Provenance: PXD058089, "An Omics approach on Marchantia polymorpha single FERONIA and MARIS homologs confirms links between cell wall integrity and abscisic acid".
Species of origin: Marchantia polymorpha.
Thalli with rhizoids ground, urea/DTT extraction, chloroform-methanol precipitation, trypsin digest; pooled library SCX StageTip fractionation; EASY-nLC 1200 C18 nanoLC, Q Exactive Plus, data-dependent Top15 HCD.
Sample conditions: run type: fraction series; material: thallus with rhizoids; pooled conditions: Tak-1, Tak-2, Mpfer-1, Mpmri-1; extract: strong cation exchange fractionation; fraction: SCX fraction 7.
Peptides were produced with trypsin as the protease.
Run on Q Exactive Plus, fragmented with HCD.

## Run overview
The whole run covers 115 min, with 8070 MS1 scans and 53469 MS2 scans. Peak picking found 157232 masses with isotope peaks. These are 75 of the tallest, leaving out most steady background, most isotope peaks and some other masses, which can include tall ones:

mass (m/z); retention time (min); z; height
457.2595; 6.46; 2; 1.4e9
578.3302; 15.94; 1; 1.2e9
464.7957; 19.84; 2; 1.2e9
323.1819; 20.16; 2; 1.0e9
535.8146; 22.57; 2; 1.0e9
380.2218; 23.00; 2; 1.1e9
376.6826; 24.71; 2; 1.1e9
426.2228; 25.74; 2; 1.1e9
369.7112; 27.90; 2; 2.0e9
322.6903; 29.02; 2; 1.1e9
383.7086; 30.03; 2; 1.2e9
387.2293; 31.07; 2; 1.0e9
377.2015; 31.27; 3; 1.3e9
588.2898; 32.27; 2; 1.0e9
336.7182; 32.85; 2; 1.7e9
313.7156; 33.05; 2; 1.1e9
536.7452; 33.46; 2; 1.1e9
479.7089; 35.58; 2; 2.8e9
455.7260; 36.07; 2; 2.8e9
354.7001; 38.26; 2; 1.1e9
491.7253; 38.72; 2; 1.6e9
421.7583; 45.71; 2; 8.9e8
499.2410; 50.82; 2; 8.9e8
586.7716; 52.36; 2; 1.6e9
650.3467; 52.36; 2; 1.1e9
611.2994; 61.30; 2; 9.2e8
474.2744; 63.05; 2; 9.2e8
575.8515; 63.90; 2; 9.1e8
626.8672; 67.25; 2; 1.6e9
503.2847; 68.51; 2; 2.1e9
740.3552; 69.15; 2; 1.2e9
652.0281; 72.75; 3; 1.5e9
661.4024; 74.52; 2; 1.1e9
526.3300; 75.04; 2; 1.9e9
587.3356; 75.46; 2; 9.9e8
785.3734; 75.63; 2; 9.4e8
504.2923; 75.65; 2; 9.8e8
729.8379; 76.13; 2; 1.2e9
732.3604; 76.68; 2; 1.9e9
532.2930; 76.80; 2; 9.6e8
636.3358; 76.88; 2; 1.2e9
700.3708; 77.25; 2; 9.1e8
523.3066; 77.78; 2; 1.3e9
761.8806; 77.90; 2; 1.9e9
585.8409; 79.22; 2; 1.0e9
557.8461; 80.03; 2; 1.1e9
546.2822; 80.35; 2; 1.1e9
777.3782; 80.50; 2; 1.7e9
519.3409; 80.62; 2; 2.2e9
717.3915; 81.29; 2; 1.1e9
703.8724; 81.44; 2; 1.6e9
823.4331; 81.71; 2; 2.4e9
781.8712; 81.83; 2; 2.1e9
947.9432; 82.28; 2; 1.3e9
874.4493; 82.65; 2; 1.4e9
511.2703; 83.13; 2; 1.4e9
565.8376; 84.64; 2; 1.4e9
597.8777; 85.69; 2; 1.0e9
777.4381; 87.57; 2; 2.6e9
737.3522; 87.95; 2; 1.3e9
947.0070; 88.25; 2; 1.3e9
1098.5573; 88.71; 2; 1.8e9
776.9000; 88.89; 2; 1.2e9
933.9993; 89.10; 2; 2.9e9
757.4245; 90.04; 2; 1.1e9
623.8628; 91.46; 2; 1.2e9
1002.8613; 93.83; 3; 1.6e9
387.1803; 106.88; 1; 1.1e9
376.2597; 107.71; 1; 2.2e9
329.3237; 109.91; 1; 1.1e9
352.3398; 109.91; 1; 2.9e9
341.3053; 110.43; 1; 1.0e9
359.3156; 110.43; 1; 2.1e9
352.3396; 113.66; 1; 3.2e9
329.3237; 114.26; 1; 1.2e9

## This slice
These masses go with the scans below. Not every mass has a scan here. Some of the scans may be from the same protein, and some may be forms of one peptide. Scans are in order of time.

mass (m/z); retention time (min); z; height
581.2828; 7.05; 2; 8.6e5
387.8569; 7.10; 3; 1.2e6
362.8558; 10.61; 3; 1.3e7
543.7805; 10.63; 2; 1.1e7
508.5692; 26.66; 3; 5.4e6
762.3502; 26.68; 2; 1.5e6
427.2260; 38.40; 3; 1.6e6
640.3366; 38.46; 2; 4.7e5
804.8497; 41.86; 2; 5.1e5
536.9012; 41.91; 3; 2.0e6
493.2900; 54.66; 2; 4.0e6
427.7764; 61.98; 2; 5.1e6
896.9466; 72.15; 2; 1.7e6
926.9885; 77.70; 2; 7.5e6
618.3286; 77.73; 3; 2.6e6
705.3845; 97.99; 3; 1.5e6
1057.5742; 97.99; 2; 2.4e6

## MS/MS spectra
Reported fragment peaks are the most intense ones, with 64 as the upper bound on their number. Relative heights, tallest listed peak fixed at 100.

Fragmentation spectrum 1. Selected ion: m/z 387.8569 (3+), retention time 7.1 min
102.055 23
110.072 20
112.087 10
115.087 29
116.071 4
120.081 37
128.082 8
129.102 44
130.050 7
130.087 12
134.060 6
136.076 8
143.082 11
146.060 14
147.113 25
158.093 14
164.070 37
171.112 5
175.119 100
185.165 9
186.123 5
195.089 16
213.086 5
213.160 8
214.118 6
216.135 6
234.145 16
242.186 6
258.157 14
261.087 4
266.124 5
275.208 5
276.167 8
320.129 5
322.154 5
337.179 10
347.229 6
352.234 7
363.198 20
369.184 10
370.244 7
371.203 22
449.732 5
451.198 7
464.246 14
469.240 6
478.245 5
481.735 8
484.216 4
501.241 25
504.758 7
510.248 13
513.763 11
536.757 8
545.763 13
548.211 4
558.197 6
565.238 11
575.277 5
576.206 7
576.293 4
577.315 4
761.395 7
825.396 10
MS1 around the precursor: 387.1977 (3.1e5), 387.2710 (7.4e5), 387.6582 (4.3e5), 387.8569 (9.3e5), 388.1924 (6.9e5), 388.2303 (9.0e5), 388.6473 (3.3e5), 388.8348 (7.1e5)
Peptide call: AAGHTM(+15.99)TEISK
Confidence in the match: 0.99
Peak labels: immonium E 102.055, immonium H 110.072, a_2 115.087, y_1-H2O 129.102, y_1-NH3 130.087, b_2 143.082, y_1 147.113, y_2-H2O 216.135, y_2 234.145, AGH internal 266.124, y_3 347.229, y_8-CH4SO 2+ 449.732, y_9-CH4SO 2+ 478.245, y_8 2+ 481.735, y_9-H2O 2+ 501.241, y_9 2+ 510.248, y_10-CH4SO 2+ 513.763, y_10-H2O 2+ 536.757, y_10 2+ 545.763, y_5 577.315, y_7 825.396

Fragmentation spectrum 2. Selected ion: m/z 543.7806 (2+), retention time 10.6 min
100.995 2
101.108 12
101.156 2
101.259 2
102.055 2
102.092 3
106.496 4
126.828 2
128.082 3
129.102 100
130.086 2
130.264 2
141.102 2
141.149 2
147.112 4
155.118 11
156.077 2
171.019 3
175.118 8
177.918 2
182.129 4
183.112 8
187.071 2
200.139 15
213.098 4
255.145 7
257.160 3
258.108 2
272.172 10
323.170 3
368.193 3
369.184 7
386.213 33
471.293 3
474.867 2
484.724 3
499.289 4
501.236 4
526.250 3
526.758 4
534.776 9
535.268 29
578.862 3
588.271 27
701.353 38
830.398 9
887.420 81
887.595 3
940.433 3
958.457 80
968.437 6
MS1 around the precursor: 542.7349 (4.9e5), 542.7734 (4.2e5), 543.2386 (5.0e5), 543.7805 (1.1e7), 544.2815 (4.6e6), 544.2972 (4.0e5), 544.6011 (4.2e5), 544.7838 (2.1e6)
Peptide call: KAGELSDNPR
Confidence in the match: 0.99
Peak labels: a_1 101.108, immonium E 102.055, y_1 175.118, b_2-H2O 182.129, b_2-NH3 183.112, GE internal 187.071, b_2 200.139, y_2-NH3 255.145, b_3 257.160, AGE internal 258.108, y_2 272.172, b_4-H2O 368.193, y_3 386.213, a_5 471.293, b_5 499.289, y_4 501.236, parent-H2O 2+ 534.776, parent-NH3 2+ 535.268, y_5 588.271, y_7 830.398, y_8 887.420, y_9 958.457

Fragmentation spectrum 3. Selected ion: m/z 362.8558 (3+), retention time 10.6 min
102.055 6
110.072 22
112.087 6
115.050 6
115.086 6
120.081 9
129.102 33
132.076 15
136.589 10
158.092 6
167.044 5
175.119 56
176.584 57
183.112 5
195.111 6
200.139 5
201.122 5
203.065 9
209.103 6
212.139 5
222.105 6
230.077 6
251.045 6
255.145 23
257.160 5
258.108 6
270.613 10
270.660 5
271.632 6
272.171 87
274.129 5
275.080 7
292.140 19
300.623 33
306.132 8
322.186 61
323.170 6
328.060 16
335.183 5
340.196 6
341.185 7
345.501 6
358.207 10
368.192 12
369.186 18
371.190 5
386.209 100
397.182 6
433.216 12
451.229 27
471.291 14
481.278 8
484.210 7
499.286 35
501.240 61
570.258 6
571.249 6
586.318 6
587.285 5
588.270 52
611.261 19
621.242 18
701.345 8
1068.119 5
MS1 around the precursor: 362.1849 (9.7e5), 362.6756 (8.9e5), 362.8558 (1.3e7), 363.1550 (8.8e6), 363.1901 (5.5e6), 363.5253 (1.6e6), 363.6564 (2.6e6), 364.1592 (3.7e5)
The same neutral mass as scan 2, in a different charge state and at about the same time. Shared peaks include scan 2's b_2, b_3, b_5, y_1, y_2, y_4 and y_5.
Peptide call: KAGELSDNPR
Confidence in the match: 0.99
Peak labels: immonium E 102.055, immonium R-NH3 112.087, b_3-H2O 2+ 120.081, y_2 2+ 136.589, y_1-NH3 158.092, y_1 175.119, b_2-NH3 183.112, b_2 200.139, LS internal 201.122, SD internal 203.065, DN internal 230.077, y_2-NH3 255.145, b_3 257.160, AGE internal 258.108, y_2 272.171, b_4-H2O 368.192, y_3-NH3 369.186, AGEL internal 371.190, a_5 471.291, b_5-H2O 481.278, y_4-NH3 484.210, b_5 499.286, y_4 501.240, y_5-H2O 570.258, y_5-NH3 571.249, b_6 586.318, y_5 588.270, b_7 701.345

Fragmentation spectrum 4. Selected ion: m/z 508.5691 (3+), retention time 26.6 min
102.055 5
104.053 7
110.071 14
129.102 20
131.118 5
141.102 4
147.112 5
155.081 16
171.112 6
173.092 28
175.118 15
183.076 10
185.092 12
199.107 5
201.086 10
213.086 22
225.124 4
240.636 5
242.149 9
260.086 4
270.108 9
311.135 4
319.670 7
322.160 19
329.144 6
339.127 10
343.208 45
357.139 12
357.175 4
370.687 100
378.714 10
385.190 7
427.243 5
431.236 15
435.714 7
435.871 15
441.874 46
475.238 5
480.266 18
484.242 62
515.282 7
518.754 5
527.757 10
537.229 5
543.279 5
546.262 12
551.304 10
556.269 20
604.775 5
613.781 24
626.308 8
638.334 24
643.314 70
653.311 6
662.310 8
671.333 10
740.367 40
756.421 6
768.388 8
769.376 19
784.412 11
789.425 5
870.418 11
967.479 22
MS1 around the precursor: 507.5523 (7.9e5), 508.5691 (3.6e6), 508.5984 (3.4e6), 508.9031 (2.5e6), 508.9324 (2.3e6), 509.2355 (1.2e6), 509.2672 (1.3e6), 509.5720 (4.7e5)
Peptide call: EAPDGSPTMSAHPAR
Confidence in the match: 0.99
Peak labels: a_1 102.055, immonium M 104.053, immonium H 110.071, PT-CO internal 171.112, a_2 173.092, y_1 175.118, b_2-H2O 183.076, SP internal 185.092, PT internal 199.107, b_2 201.086, PD internal 213.086, y_4 2+ 240.636, DGS internal 260.086, PDG internal 270.108, y_6 2+ 319.670, y_3 343.208, PDGS internal 357.139, y_7 2+ 385.190, y_8 2+ 435.714, y_13 3+ 441.874, y_9-H2O 2+ 475.238, y_4 480.266, y_9 2+ 484.242, y_10-H2O 2+ 518.754, y_10 2+ 527.757, y_5 551.304, y_11 2+ 556.269, y_12-H2O 2+ 604.775, y_12 2+ 613.781, y_6 638.334, y_13 2+ 662.310, y_7 769.376, y_8 870.418, y_9 967.479

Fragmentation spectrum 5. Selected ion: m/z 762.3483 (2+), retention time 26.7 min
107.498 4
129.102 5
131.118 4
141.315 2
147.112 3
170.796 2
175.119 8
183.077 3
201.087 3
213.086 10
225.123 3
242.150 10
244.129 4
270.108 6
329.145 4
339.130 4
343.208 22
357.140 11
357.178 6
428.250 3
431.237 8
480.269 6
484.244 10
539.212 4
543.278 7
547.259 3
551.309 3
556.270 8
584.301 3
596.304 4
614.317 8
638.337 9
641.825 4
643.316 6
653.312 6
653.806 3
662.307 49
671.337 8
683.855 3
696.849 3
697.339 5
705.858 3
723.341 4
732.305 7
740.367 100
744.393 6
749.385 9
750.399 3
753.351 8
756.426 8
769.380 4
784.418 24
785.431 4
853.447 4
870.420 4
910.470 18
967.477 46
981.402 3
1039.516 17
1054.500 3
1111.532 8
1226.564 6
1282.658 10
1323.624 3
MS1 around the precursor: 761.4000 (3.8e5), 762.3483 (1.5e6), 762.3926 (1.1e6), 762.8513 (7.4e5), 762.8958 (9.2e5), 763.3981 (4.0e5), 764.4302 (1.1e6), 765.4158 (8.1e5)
The same neutral mass as scan 4, at another charge and at about the same time. The peaks in common include that scan's y_5, y_6, y_7, y_8, y_9, y_9 2+, y_11 2+ and y_13 2+.
Peptide call: EAPDGSPTMSAHPAR
Confidence in the match: 0.99
Peak labels: y_1 175.119, b_2-H2O 183.077, b_2 201.087, PDG internal 270.108, y_3 343.208, PDGS internal 357.140, y_4 480.269, y_9 2+ 484.244, b_6-H2O 539.212, y_11-H2O 2+ 547.259, y_5 551.309, y_11 2+ 556.270, y_6 638.337, y_13-H2O 2+ 653.312, y_13-NH3 2+ 653.806, y_13 2+ 662.307, parent-H2O 2+ 753.351, y_7 769.380, y_8 870.420, y_9 967.477, y_10 1054.500, y_11 1111.532, y_12 1226.564, y_13 1323.624

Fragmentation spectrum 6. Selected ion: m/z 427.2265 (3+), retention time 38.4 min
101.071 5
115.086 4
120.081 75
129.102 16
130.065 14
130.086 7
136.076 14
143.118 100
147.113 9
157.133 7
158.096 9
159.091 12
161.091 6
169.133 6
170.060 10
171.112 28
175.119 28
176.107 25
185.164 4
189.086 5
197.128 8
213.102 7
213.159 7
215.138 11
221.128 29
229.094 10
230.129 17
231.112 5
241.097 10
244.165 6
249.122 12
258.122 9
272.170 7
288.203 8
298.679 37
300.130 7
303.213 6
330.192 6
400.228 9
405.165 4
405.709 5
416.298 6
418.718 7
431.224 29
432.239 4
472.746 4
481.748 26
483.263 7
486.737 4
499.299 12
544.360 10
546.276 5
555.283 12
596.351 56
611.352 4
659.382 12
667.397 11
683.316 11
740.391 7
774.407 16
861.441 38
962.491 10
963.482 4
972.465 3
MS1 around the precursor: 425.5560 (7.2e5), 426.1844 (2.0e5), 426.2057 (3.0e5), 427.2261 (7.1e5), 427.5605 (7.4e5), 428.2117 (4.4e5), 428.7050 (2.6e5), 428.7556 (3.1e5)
Peptide call: AVFTSDDQLKR
Confidence in the match: 0.99
Peak labels: immonium Q 101.071, immonium F 120.081, a_2 143.118, TS-CO internal 161.091, b_2 171.112, y_1 175.119, TS internal 189.086, FT-CO internal 221.128, FT-H2O internal 231.112, FT internal 249.122, y_2 303.213, y_5 2+ 330.192, y_3 416.298, y_7 2+ 431.224, y_8-H2O 2+ 472.746, y_8 2+ 481.748, y_4 544.360, y_9-H2O 2+ 546.276, y_9 2+ 555.283, y_5 659.382, y_6 774.407, y_7 861.441, y_8 962.491

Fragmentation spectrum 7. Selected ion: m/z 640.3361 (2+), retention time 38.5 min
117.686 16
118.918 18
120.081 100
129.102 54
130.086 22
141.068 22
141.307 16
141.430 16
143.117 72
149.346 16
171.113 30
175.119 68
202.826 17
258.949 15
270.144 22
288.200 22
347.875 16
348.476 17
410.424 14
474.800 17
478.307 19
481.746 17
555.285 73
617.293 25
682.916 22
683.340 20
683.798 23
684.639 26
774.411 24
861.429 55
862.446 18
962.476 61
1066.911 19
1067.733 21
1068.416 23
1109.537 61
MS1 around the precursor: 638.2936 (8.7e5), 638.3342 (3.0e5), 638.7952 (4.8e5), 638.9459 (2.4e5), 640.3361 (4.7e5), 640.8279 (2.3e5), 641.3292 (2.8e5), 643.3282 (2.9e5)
Same neutral mass as scan 6, in a different charge state and at about the same time. The peaks in common include scan 6's b_2, y_1, y_6, y_7, y_8, y_8 2+ and y_9 2+.
Peptide call: AVFTSDDQLKR
Confidence in the match: 0.99
Peak labels: immonium F 120.081, a_2 143.117, b_2 171.113, y_1 175.119, y_8 2+ 481.746, y_9 2+ 555.285, y_6 774.411, y_7 861.429, y_8 962.476, y_9 1109.537

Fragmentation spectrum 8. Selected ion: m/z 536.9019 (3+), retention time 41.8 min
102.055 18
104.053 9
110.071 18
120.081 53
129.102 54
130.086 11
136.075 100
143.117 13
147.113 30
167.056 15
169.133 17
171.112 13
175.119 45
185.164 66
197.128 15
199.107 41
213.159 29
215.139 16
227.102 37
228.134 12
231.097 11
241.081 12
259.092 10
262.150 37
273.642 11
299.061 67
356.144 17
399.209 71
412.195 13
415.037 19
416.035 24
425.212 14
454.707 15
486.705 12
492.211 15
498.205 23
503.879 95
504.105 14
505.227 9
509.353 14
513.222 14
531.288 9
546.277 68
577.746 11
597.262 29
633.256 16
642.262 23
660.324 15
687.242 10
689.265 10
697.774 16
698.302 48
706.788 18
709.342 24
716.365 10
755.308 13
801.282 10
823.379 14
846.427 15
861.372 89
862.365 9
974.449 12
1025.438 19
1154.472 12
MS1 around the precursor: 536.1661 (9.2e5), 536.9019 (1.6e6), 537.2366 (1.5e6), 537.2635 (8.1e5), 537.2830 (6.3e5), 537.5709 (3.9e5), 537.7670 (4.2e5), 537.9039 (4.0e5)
Peptide call: VPEEESDNYFHSR
Confidence in the match: 0.99
Peak labels: immonium E 102.055, immonium H 110.071, immonium F 120.081, immonium Y 136.075, a_2 169.133, y_1 175.119, b_2 197.128, y_2 262.150, y_4 2+ 273.642, PEE internal 356.144, y_3 399.209, y_6 2+ 412.195, y_12 3+ 503.879, y_8 2+ 513.222, y_4 546.277, y_9 2+ 577.746, y_10-H2O 2+ 633.256, y_10 2+ 642.262, PEEESD internal 687.242, y_11 2+ 706.788, y_5 709.342, y_12 2+ 755.308, y_6 823.379, y_8 1025.438, y_9 1154.472

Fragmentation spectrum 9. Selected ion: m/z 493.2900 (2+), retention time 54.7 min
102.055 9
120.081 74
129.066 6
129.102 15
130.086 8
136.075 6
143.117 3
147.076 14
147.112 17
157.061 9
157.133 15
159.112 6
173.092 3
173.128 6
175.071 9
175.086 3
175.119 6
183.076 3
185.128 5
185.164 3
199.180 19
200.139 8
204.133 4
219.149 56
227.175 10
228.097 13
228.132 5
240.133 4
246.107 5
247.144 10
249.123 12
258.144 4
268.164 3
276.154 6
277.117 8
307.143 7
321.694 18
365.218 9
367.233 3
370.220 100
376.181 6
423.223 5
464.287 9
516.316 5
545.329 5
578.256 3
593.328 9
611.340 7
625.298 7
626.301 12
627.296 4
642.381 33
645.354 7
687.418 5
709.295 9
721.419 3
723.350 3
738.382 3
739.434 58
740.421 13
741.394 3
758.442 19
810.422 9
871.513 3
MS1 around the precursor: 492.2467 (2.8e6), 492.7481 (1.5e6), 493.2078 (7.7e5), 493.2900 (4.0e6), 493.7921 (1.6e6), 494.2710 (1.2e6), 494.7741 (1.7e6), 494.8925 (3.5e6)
Peptide call: FVPPAVVEK
Confidence in the match: 0.99
Peak labels: immonium E 102.055, immonium F 120.081, y_1-H2O 129.102, y_1-NH3 130.086, y_1 147.112, a_2 219.149, b_2 247.144, y_2-H2O 258.144, PAV internal 268.164, y_2 276.154, y_6 2+ 321.694, VPPA internal 365.218, PAVV internal 367.233, y_7 2+ 370.220, PPAVV internal 464.287, y_5 545.329, PPAVVE internal 593.328, y_6 642.381, y_7-H2O 721.419, y_7 739.434

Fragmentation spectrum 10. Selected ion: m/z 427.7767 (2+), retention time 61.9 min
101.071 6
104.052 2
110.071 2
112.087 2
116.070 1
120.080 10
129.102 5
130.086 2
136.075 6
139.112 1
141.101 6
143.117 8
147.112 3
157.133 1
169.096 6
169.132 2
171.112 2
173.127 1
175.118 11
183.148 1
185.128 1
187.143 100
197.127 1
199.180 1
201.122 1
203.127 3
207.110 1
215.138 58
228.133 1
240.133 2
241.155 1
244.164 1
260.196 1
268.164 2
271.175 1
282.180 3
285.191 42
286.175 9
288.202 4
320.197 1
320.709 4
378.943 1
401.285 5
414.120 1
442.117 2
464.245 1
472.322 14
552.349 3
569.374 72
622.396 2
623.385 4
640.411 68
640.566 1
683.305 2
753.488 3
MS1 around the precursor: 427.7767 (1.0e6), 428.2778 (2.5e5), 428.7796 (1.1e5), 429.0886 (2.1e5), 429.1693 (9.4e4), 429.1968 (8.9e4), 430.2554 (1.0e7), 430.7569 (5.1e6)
Peptide call: TLAPALLR
Confidence in the match: 0.99
Peak labels: immonium R-NH3 112.087, AP-CO internal 141.101, LA-CO internal 157.133, AP internal 169.096, y_1 175.118, LA internal 185.128, a_2 187.143, b_2-H2O 197.127, b_2 215.138, APA internal 240.133, b_3-H2O 268.164, y_2-NH3 271.175, LAP internal 282.180, y_5 2+ 285.191, b_3 286.175, y_2 288.202, y_6 2+ 320.709, y_3 401.285, y_4 472.322, y_5-NH3 552.349, y_5 569.374, y_6-NH3 623.385, y_6 640.411, y_7 753.488

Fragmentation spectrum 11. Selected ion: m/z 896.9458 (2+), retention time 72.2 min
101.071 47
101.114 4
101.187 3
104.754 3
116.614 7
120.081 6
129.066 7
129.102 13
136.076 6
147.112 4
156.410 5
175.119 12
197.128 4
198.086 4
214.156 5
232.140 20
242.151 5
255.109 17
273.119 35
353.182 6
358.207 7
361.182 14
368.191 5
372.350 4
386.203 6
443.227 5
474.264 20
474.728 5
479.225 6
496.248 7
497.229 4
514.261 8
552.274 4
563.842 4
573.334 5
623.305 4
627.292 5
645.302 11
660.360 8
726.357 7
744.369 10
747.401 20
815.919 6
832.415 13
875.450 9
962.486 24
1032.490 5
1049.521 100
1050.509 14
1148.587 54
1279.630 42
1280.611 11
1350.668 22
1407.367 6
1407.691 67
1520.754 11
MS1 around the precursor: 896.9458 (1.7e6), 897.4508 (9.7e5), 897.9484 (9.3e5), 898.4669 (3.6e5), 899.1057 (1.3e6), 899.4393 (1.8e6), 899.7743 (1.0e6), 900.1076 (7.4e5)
Peptide call: GSQIGAMVSSQSSVIEGR
Confidence in the match: 0.99
Peak labels: immonium Q 101.071, GA internal 129.066, y_1 175.119, QI-CO internal 214.156, y_2 232.140, QI internal 242.151, b_3-H2O 255.109, b_3 273.119, a_4 358.207, y_3 361.182, b_4-H2O 368.191, b_4 386.203, b_5 443.227, y_4 474.264, b_6-H2O 496.248, b_6-NH3 497.229, b_6 514.261, y_5 573.334, b_7-H2O 627.292, b_7 645.302, y_6 660.360, b_8-H2O 726.357, b_8 744.369, y_7 747.401, y_16-H2O 2+ 815.919, y_8 875.450, y_9 962.486, y_10-NH3 1032.490, y_10 1049.521, y_11 1148.587, y_12 1279.630, y_13 1350.668, y_14 1407.691

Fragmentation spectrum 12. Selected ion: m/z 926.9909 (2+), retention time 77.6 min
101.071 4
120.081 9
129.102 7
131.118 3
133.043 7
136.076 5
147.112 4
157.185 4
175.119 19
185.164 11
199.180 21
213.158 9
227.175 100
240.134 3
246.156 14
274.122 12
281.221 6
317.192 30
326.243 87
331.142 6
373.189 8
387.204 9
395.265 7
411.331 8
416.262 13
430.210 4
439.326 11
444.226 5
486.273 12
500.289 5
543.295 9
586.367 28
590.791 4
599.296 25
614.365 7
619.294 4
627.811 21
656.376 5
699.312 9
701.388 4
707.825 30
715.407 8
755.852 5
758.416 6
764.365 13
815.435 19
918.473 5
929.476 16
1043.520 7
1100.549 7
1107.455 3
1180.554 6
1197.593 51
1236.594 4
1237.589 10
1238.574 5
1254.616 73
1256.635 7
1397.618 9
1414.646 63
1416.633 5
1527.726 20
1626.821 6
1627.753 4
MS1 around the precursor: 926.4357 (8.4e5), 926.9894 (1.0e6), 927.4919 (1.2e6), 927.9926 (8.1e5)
Peptide call: ILVIC(+57.02)GPGNNGGDGLVAAR
Confidence in the match: 0.99
Peak labels: immonium C(cam) 133.043, y_1 175.119, LV-CO internal 185.164, a_2 199.180, LV internal 213.158, b_2 227.175, y_2 246.156, IC(+57.02) internal 274.122, y_3 317.192, b_3 326.243, IC(+57.02)G internal 331.142, VIC(+57.02) internal 373.189, a_4 411.331, y_4 416.262, VIC(+57.02)G internal 430.210, b_4 439.326, LVIC(+57.02) internal 486.273, y_6 586.367, y_13-NH3 2+ 590.791, y_13 2+ 599.296, y_14-NH3 2+ 619.294, y_14 2+ 627.811, b_6 656.376, y_15-NH3 2+ 699.312, y_7 701.388, y_15 2+ 707.825, y_16-NH3 2+ 755.852, y_8 758.416, y_16 2+ 764.365, y_9 815.435, parent-NH3 2+ 918.473, y_10 929.476, y_11 1043.520, y_12 1100.549, y_13 1197.593, y_14-H2O 1236.594, y_14-NH3 1237.589, y_14 1254.616, y_15-NH3 1397.618, y_15 1414.646, y_16 1527.726

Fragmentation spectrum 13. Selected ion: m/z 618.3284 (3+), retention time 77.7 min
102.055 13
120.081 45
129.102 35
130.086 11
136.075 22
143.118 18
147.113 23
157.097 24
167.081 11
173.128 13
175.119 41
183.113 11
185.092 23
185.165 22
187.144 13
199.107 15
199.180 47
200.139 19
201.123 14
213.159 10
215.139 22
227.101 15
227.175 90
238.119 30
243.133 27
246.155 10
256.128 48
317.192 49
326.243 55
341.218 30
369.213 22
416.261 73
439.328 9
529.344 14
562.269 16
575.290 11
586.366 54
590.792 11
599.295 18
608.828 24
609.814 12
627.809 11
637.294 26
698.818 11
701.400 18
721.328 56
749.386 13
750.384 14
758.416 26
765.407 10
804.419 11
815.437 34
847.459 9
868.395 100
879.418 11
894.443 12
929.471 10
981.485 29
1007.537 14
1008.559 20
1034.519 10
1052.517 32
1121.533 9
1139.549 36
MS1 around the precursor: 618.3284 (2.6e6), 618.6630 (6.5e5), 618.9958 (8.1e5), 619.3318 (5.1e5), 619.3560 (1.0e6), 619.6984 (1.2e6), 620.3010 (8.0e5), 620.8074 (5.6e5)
Same neutral mass as scan 12, at another charge and at about the same time. Shared peaks include that scan's y_4, y_6, y_7, y_8, y_9, y_10, y_13 2+ and y_14 2+.
Peptide call: ILVIC(+57.02)GPGNNGGDGLVAAR
Confidence in the match: 0.99
Peak labels: y_1 175.119, a_2 199.180, b_2 227.175, y_2 246.155, y_3 317.192, b_3 326.243, GLVA internal 341.218, y_4 416.261, b_4 439.328, y_5 529.344, y_6 586.366, y_13-NH3 2+ 590.792, y_13 2+ 599.295, y_14 2+ 627.809, y_15-H2O 2+ 698.818, y_7 701.400, y_8 758.416, y_9 815.437, y_10 929.471

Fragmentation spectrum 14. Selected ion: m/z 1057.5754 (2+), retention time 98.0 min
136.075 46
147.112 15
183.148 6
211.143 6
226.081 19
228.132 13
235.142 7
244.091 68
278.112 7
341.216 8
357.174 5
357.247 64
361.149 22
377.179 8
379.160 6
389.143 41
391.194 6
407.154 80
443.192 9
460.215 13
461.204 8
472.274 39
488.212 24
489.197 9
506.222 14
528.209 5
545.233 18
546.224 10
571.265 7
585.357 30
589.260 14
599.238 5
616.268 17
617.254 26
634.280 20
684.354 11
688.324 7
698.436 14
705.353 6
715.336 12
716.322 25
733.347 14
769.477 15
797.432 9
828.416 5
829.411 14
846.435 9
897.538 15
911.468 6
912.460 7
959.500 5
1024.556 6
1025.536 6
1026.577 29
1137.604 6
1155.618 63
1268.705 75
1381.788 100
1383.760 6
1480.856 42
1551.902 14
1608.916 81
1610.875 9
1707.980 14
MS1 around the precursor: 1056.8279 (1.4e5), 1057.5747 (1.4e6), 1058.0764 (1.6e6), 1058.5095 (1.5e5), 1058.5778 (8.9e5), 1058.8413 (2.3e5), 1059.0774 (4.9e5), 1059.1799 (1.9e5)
Peptide call: ENYVGAVLLEEQAILDPIK
Confidence in the match: 0.99
Peak labels: immonium Y 136.075, y_1 147.112, PI-CO internal 183.148, PI internal 211.143, b_2-H2O 226.081, VGA internal 228.132, b_2 244.091, NY internal 278.112, GAVL internal 341.216, y_3 357.247, NYV internal 377.179, a_3 379.160, b_3-H2O 389.143, YVGA internal 391.194, b_3 407.154, y_4 472.274, b_4-H2O 488.212, b_4-NH3 489.197, b_4 506.222, b_5-H2O 545.233, y_5 585.357, b_6-H2O 616.268, b_6-NH3 617.254, b_6 634.280, y_6 698.436, a_7 705.353, b_7-H2O 715.336, b_7-NH3 716.322, b_7 733.347, y_7 769.477, b_8-H2O 828.416, b_8-NH3 829.411, b_8 846.435, y_8 897.538, y_9 1026.577, y_10-H2O 1137.604, y_10 1155.618, y_11 1268.705, y_12 1381.788, y_13 1480.856, y_14 1551.902, y_15 1608.916, y_16 1707.980

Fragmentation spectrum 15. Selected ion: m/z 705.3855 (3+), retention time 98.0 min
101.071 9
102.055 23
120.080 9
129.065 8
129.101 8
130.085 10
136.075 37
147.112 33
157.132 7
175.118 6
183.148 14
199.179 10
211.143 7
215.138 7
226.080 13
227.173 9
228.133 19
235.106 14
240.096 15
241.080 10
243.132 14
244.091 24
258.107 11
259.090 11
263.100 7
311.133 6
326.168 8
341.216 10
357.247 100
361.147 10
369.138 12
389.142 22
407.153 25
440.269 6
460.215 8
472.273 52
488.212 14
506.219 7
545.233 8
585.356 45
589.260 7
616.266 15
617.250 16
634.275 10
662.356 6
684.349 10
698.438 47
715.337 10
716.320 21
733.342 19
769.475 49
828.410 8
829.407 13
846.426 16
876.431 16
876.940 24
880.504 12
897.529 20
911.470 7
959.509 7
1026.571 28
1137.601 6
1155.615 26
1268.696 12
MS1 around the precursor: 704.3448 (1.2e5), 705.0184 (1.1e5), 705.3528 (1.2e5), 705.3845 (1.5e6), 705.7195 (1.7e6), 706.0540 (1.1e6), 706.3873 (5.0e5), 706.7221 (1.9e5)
Same neutral mass as scan 14, at another charge and at about the same time. Shared peaks include that scan's y_4, y_5, y_6, y_7, y_8, y_9, y_10 and y_11.
Peptide call: ENYVGAVLLEEQAILDPIK
Confidence in the match: 0.99
Peak labels: immonium Q 101.071, a_1 102.055, GA internal 129.065, y_1-H2O 129.101, y_1-NH3 130.085, immonium Y 136.075, y_1 147.112, PI-CO internal 183.148, LL-CO internal 199.179, PI internal 211.143, LE-CO internal 215.138, b_2-H2O 226.080, LL internal 227.173, VGA internal 228.133, EQ-H2O internal 240.096, EE-H2O internal 241.080, LE internal 243.132, b_2 244.091, EQ internal 258.107, EE internal 259.090, LDP internal 326.168, GAVL internal 341.216, y_3 357.247, b_3-H2O 389.142, b_3 407.153, y_8-H2O 2+ 440.269, y_4 472.273, b_4-H2O 488.212, b_4 506.219, b_5-H2O 545.233, y_5 585.356, b_6-H2O 616.266, b_6-NH3 617.250, b_6 634.275, y_6 698.438, b_7-H2O 715.337, b_7-NH3 716.320, b_7 733.342, y_7 769.475, b_8-H2O 828.410, b_8-NH3 829.407, b_8 846.426, y_8-NH3 880.504, y_8 897.529, b_9 959.509, y_9 1026.571, y_10-H2O 1137.601, y_10 1155.615, y_11 1268.696

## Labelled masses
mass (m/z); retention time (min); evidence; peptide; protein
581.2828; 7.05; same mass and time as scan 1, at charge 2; AAGHTM(+15.99)TEISK; NAD(P)H-hydrate epimerase (A0AAF6AVG2)
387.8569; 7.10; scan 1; AAGHTM(+15.99)TEISK; NAD(P)H-hydrate epimerase (A0AAF6AVG2)
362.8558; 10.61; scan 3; KAGELSDNPR; NAD(P)H-hydrate epimerase (A0AAF6AVG2)
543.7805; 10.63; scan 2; KAGELSDNPR; NAD(P)H-hydrate epimerase (A0AAF6AVG2)
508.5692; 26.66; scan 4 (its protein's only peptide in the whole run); EAPDGSPTMSAHPAR; Nucleolar protein 10 (A0A2R6WKJ1) (rests on one peptide)
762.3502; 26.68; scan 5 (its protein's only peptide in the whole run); EAPDGSPTMSAHPAR; Nucleolar protein 10 (A0A2R6WKJ1) (rests on one peptide)
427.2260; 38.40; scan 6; AVFTSDDQLKR; Peroxidase (A0A176WD68)
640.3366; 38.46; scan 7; AVFTSDDQLKR; Peroxidase (A0A176WD68)
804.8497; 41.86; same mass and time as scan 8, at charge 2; VPEEESDNYFHSR; NAD(P)H-hydrate epimerase (A0AAF6AVG2)
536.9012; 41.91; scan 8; VPEEESDNYFHSR; NAD(P)H-hydrate epimerase (A0AAF6AVG2)
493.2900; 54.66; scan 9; FVPPAVVEK; NAD(P)H-hydrate epimerase (A0AAF6AVG2)
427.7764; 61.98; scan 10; TLAPALLR; Peroxidase (A0A176WD68)
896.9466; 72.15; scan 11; GSQIGAMVSSQSSVIEGR; NAD(P)H-hydrate epimerase (A0AAF6AVG2)
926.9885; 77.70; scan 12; ILVIC(+57.02)GPGNNGGDGLVAAR; NAD(P)H-hydrate epimerase (A0AAF6AVG2)
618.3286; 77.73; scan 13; ILVIC(+57.02)GPGNNGGDGLVAAR; NAD(P)H-hydrate epimerase (A0AAF6AVG2)
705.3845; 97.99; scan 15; ENYVGAVLLEEQAILDPIK; NAD(P)H-hydrate epimerase (A0AAF6AVG2)
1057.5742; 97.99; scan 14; ENYVGAVLLEEQAILDPIK; NAD(P)H-hydrate epimerase (A0AAF6AVG2)

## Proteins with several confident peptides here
- Scans 1, 2, 3, 8, 9, 11, 12, 13, 14 and 15: 7 peptides of NAD(P)H-hydrate epimerase (Mp_1g29150, A0AAF6AVG2). These scans cover residues 120-130, 188-206, 349-357, 387-405, 461-470, 493-505 and 508-525 of its 596 residues.
- Scans 6, 7 and 10: 2 peptides of Peroxidase (AXG93_4877s1250, A0A176WD68). These scans cover residues 81-88 and 288-298 of its 348 residues.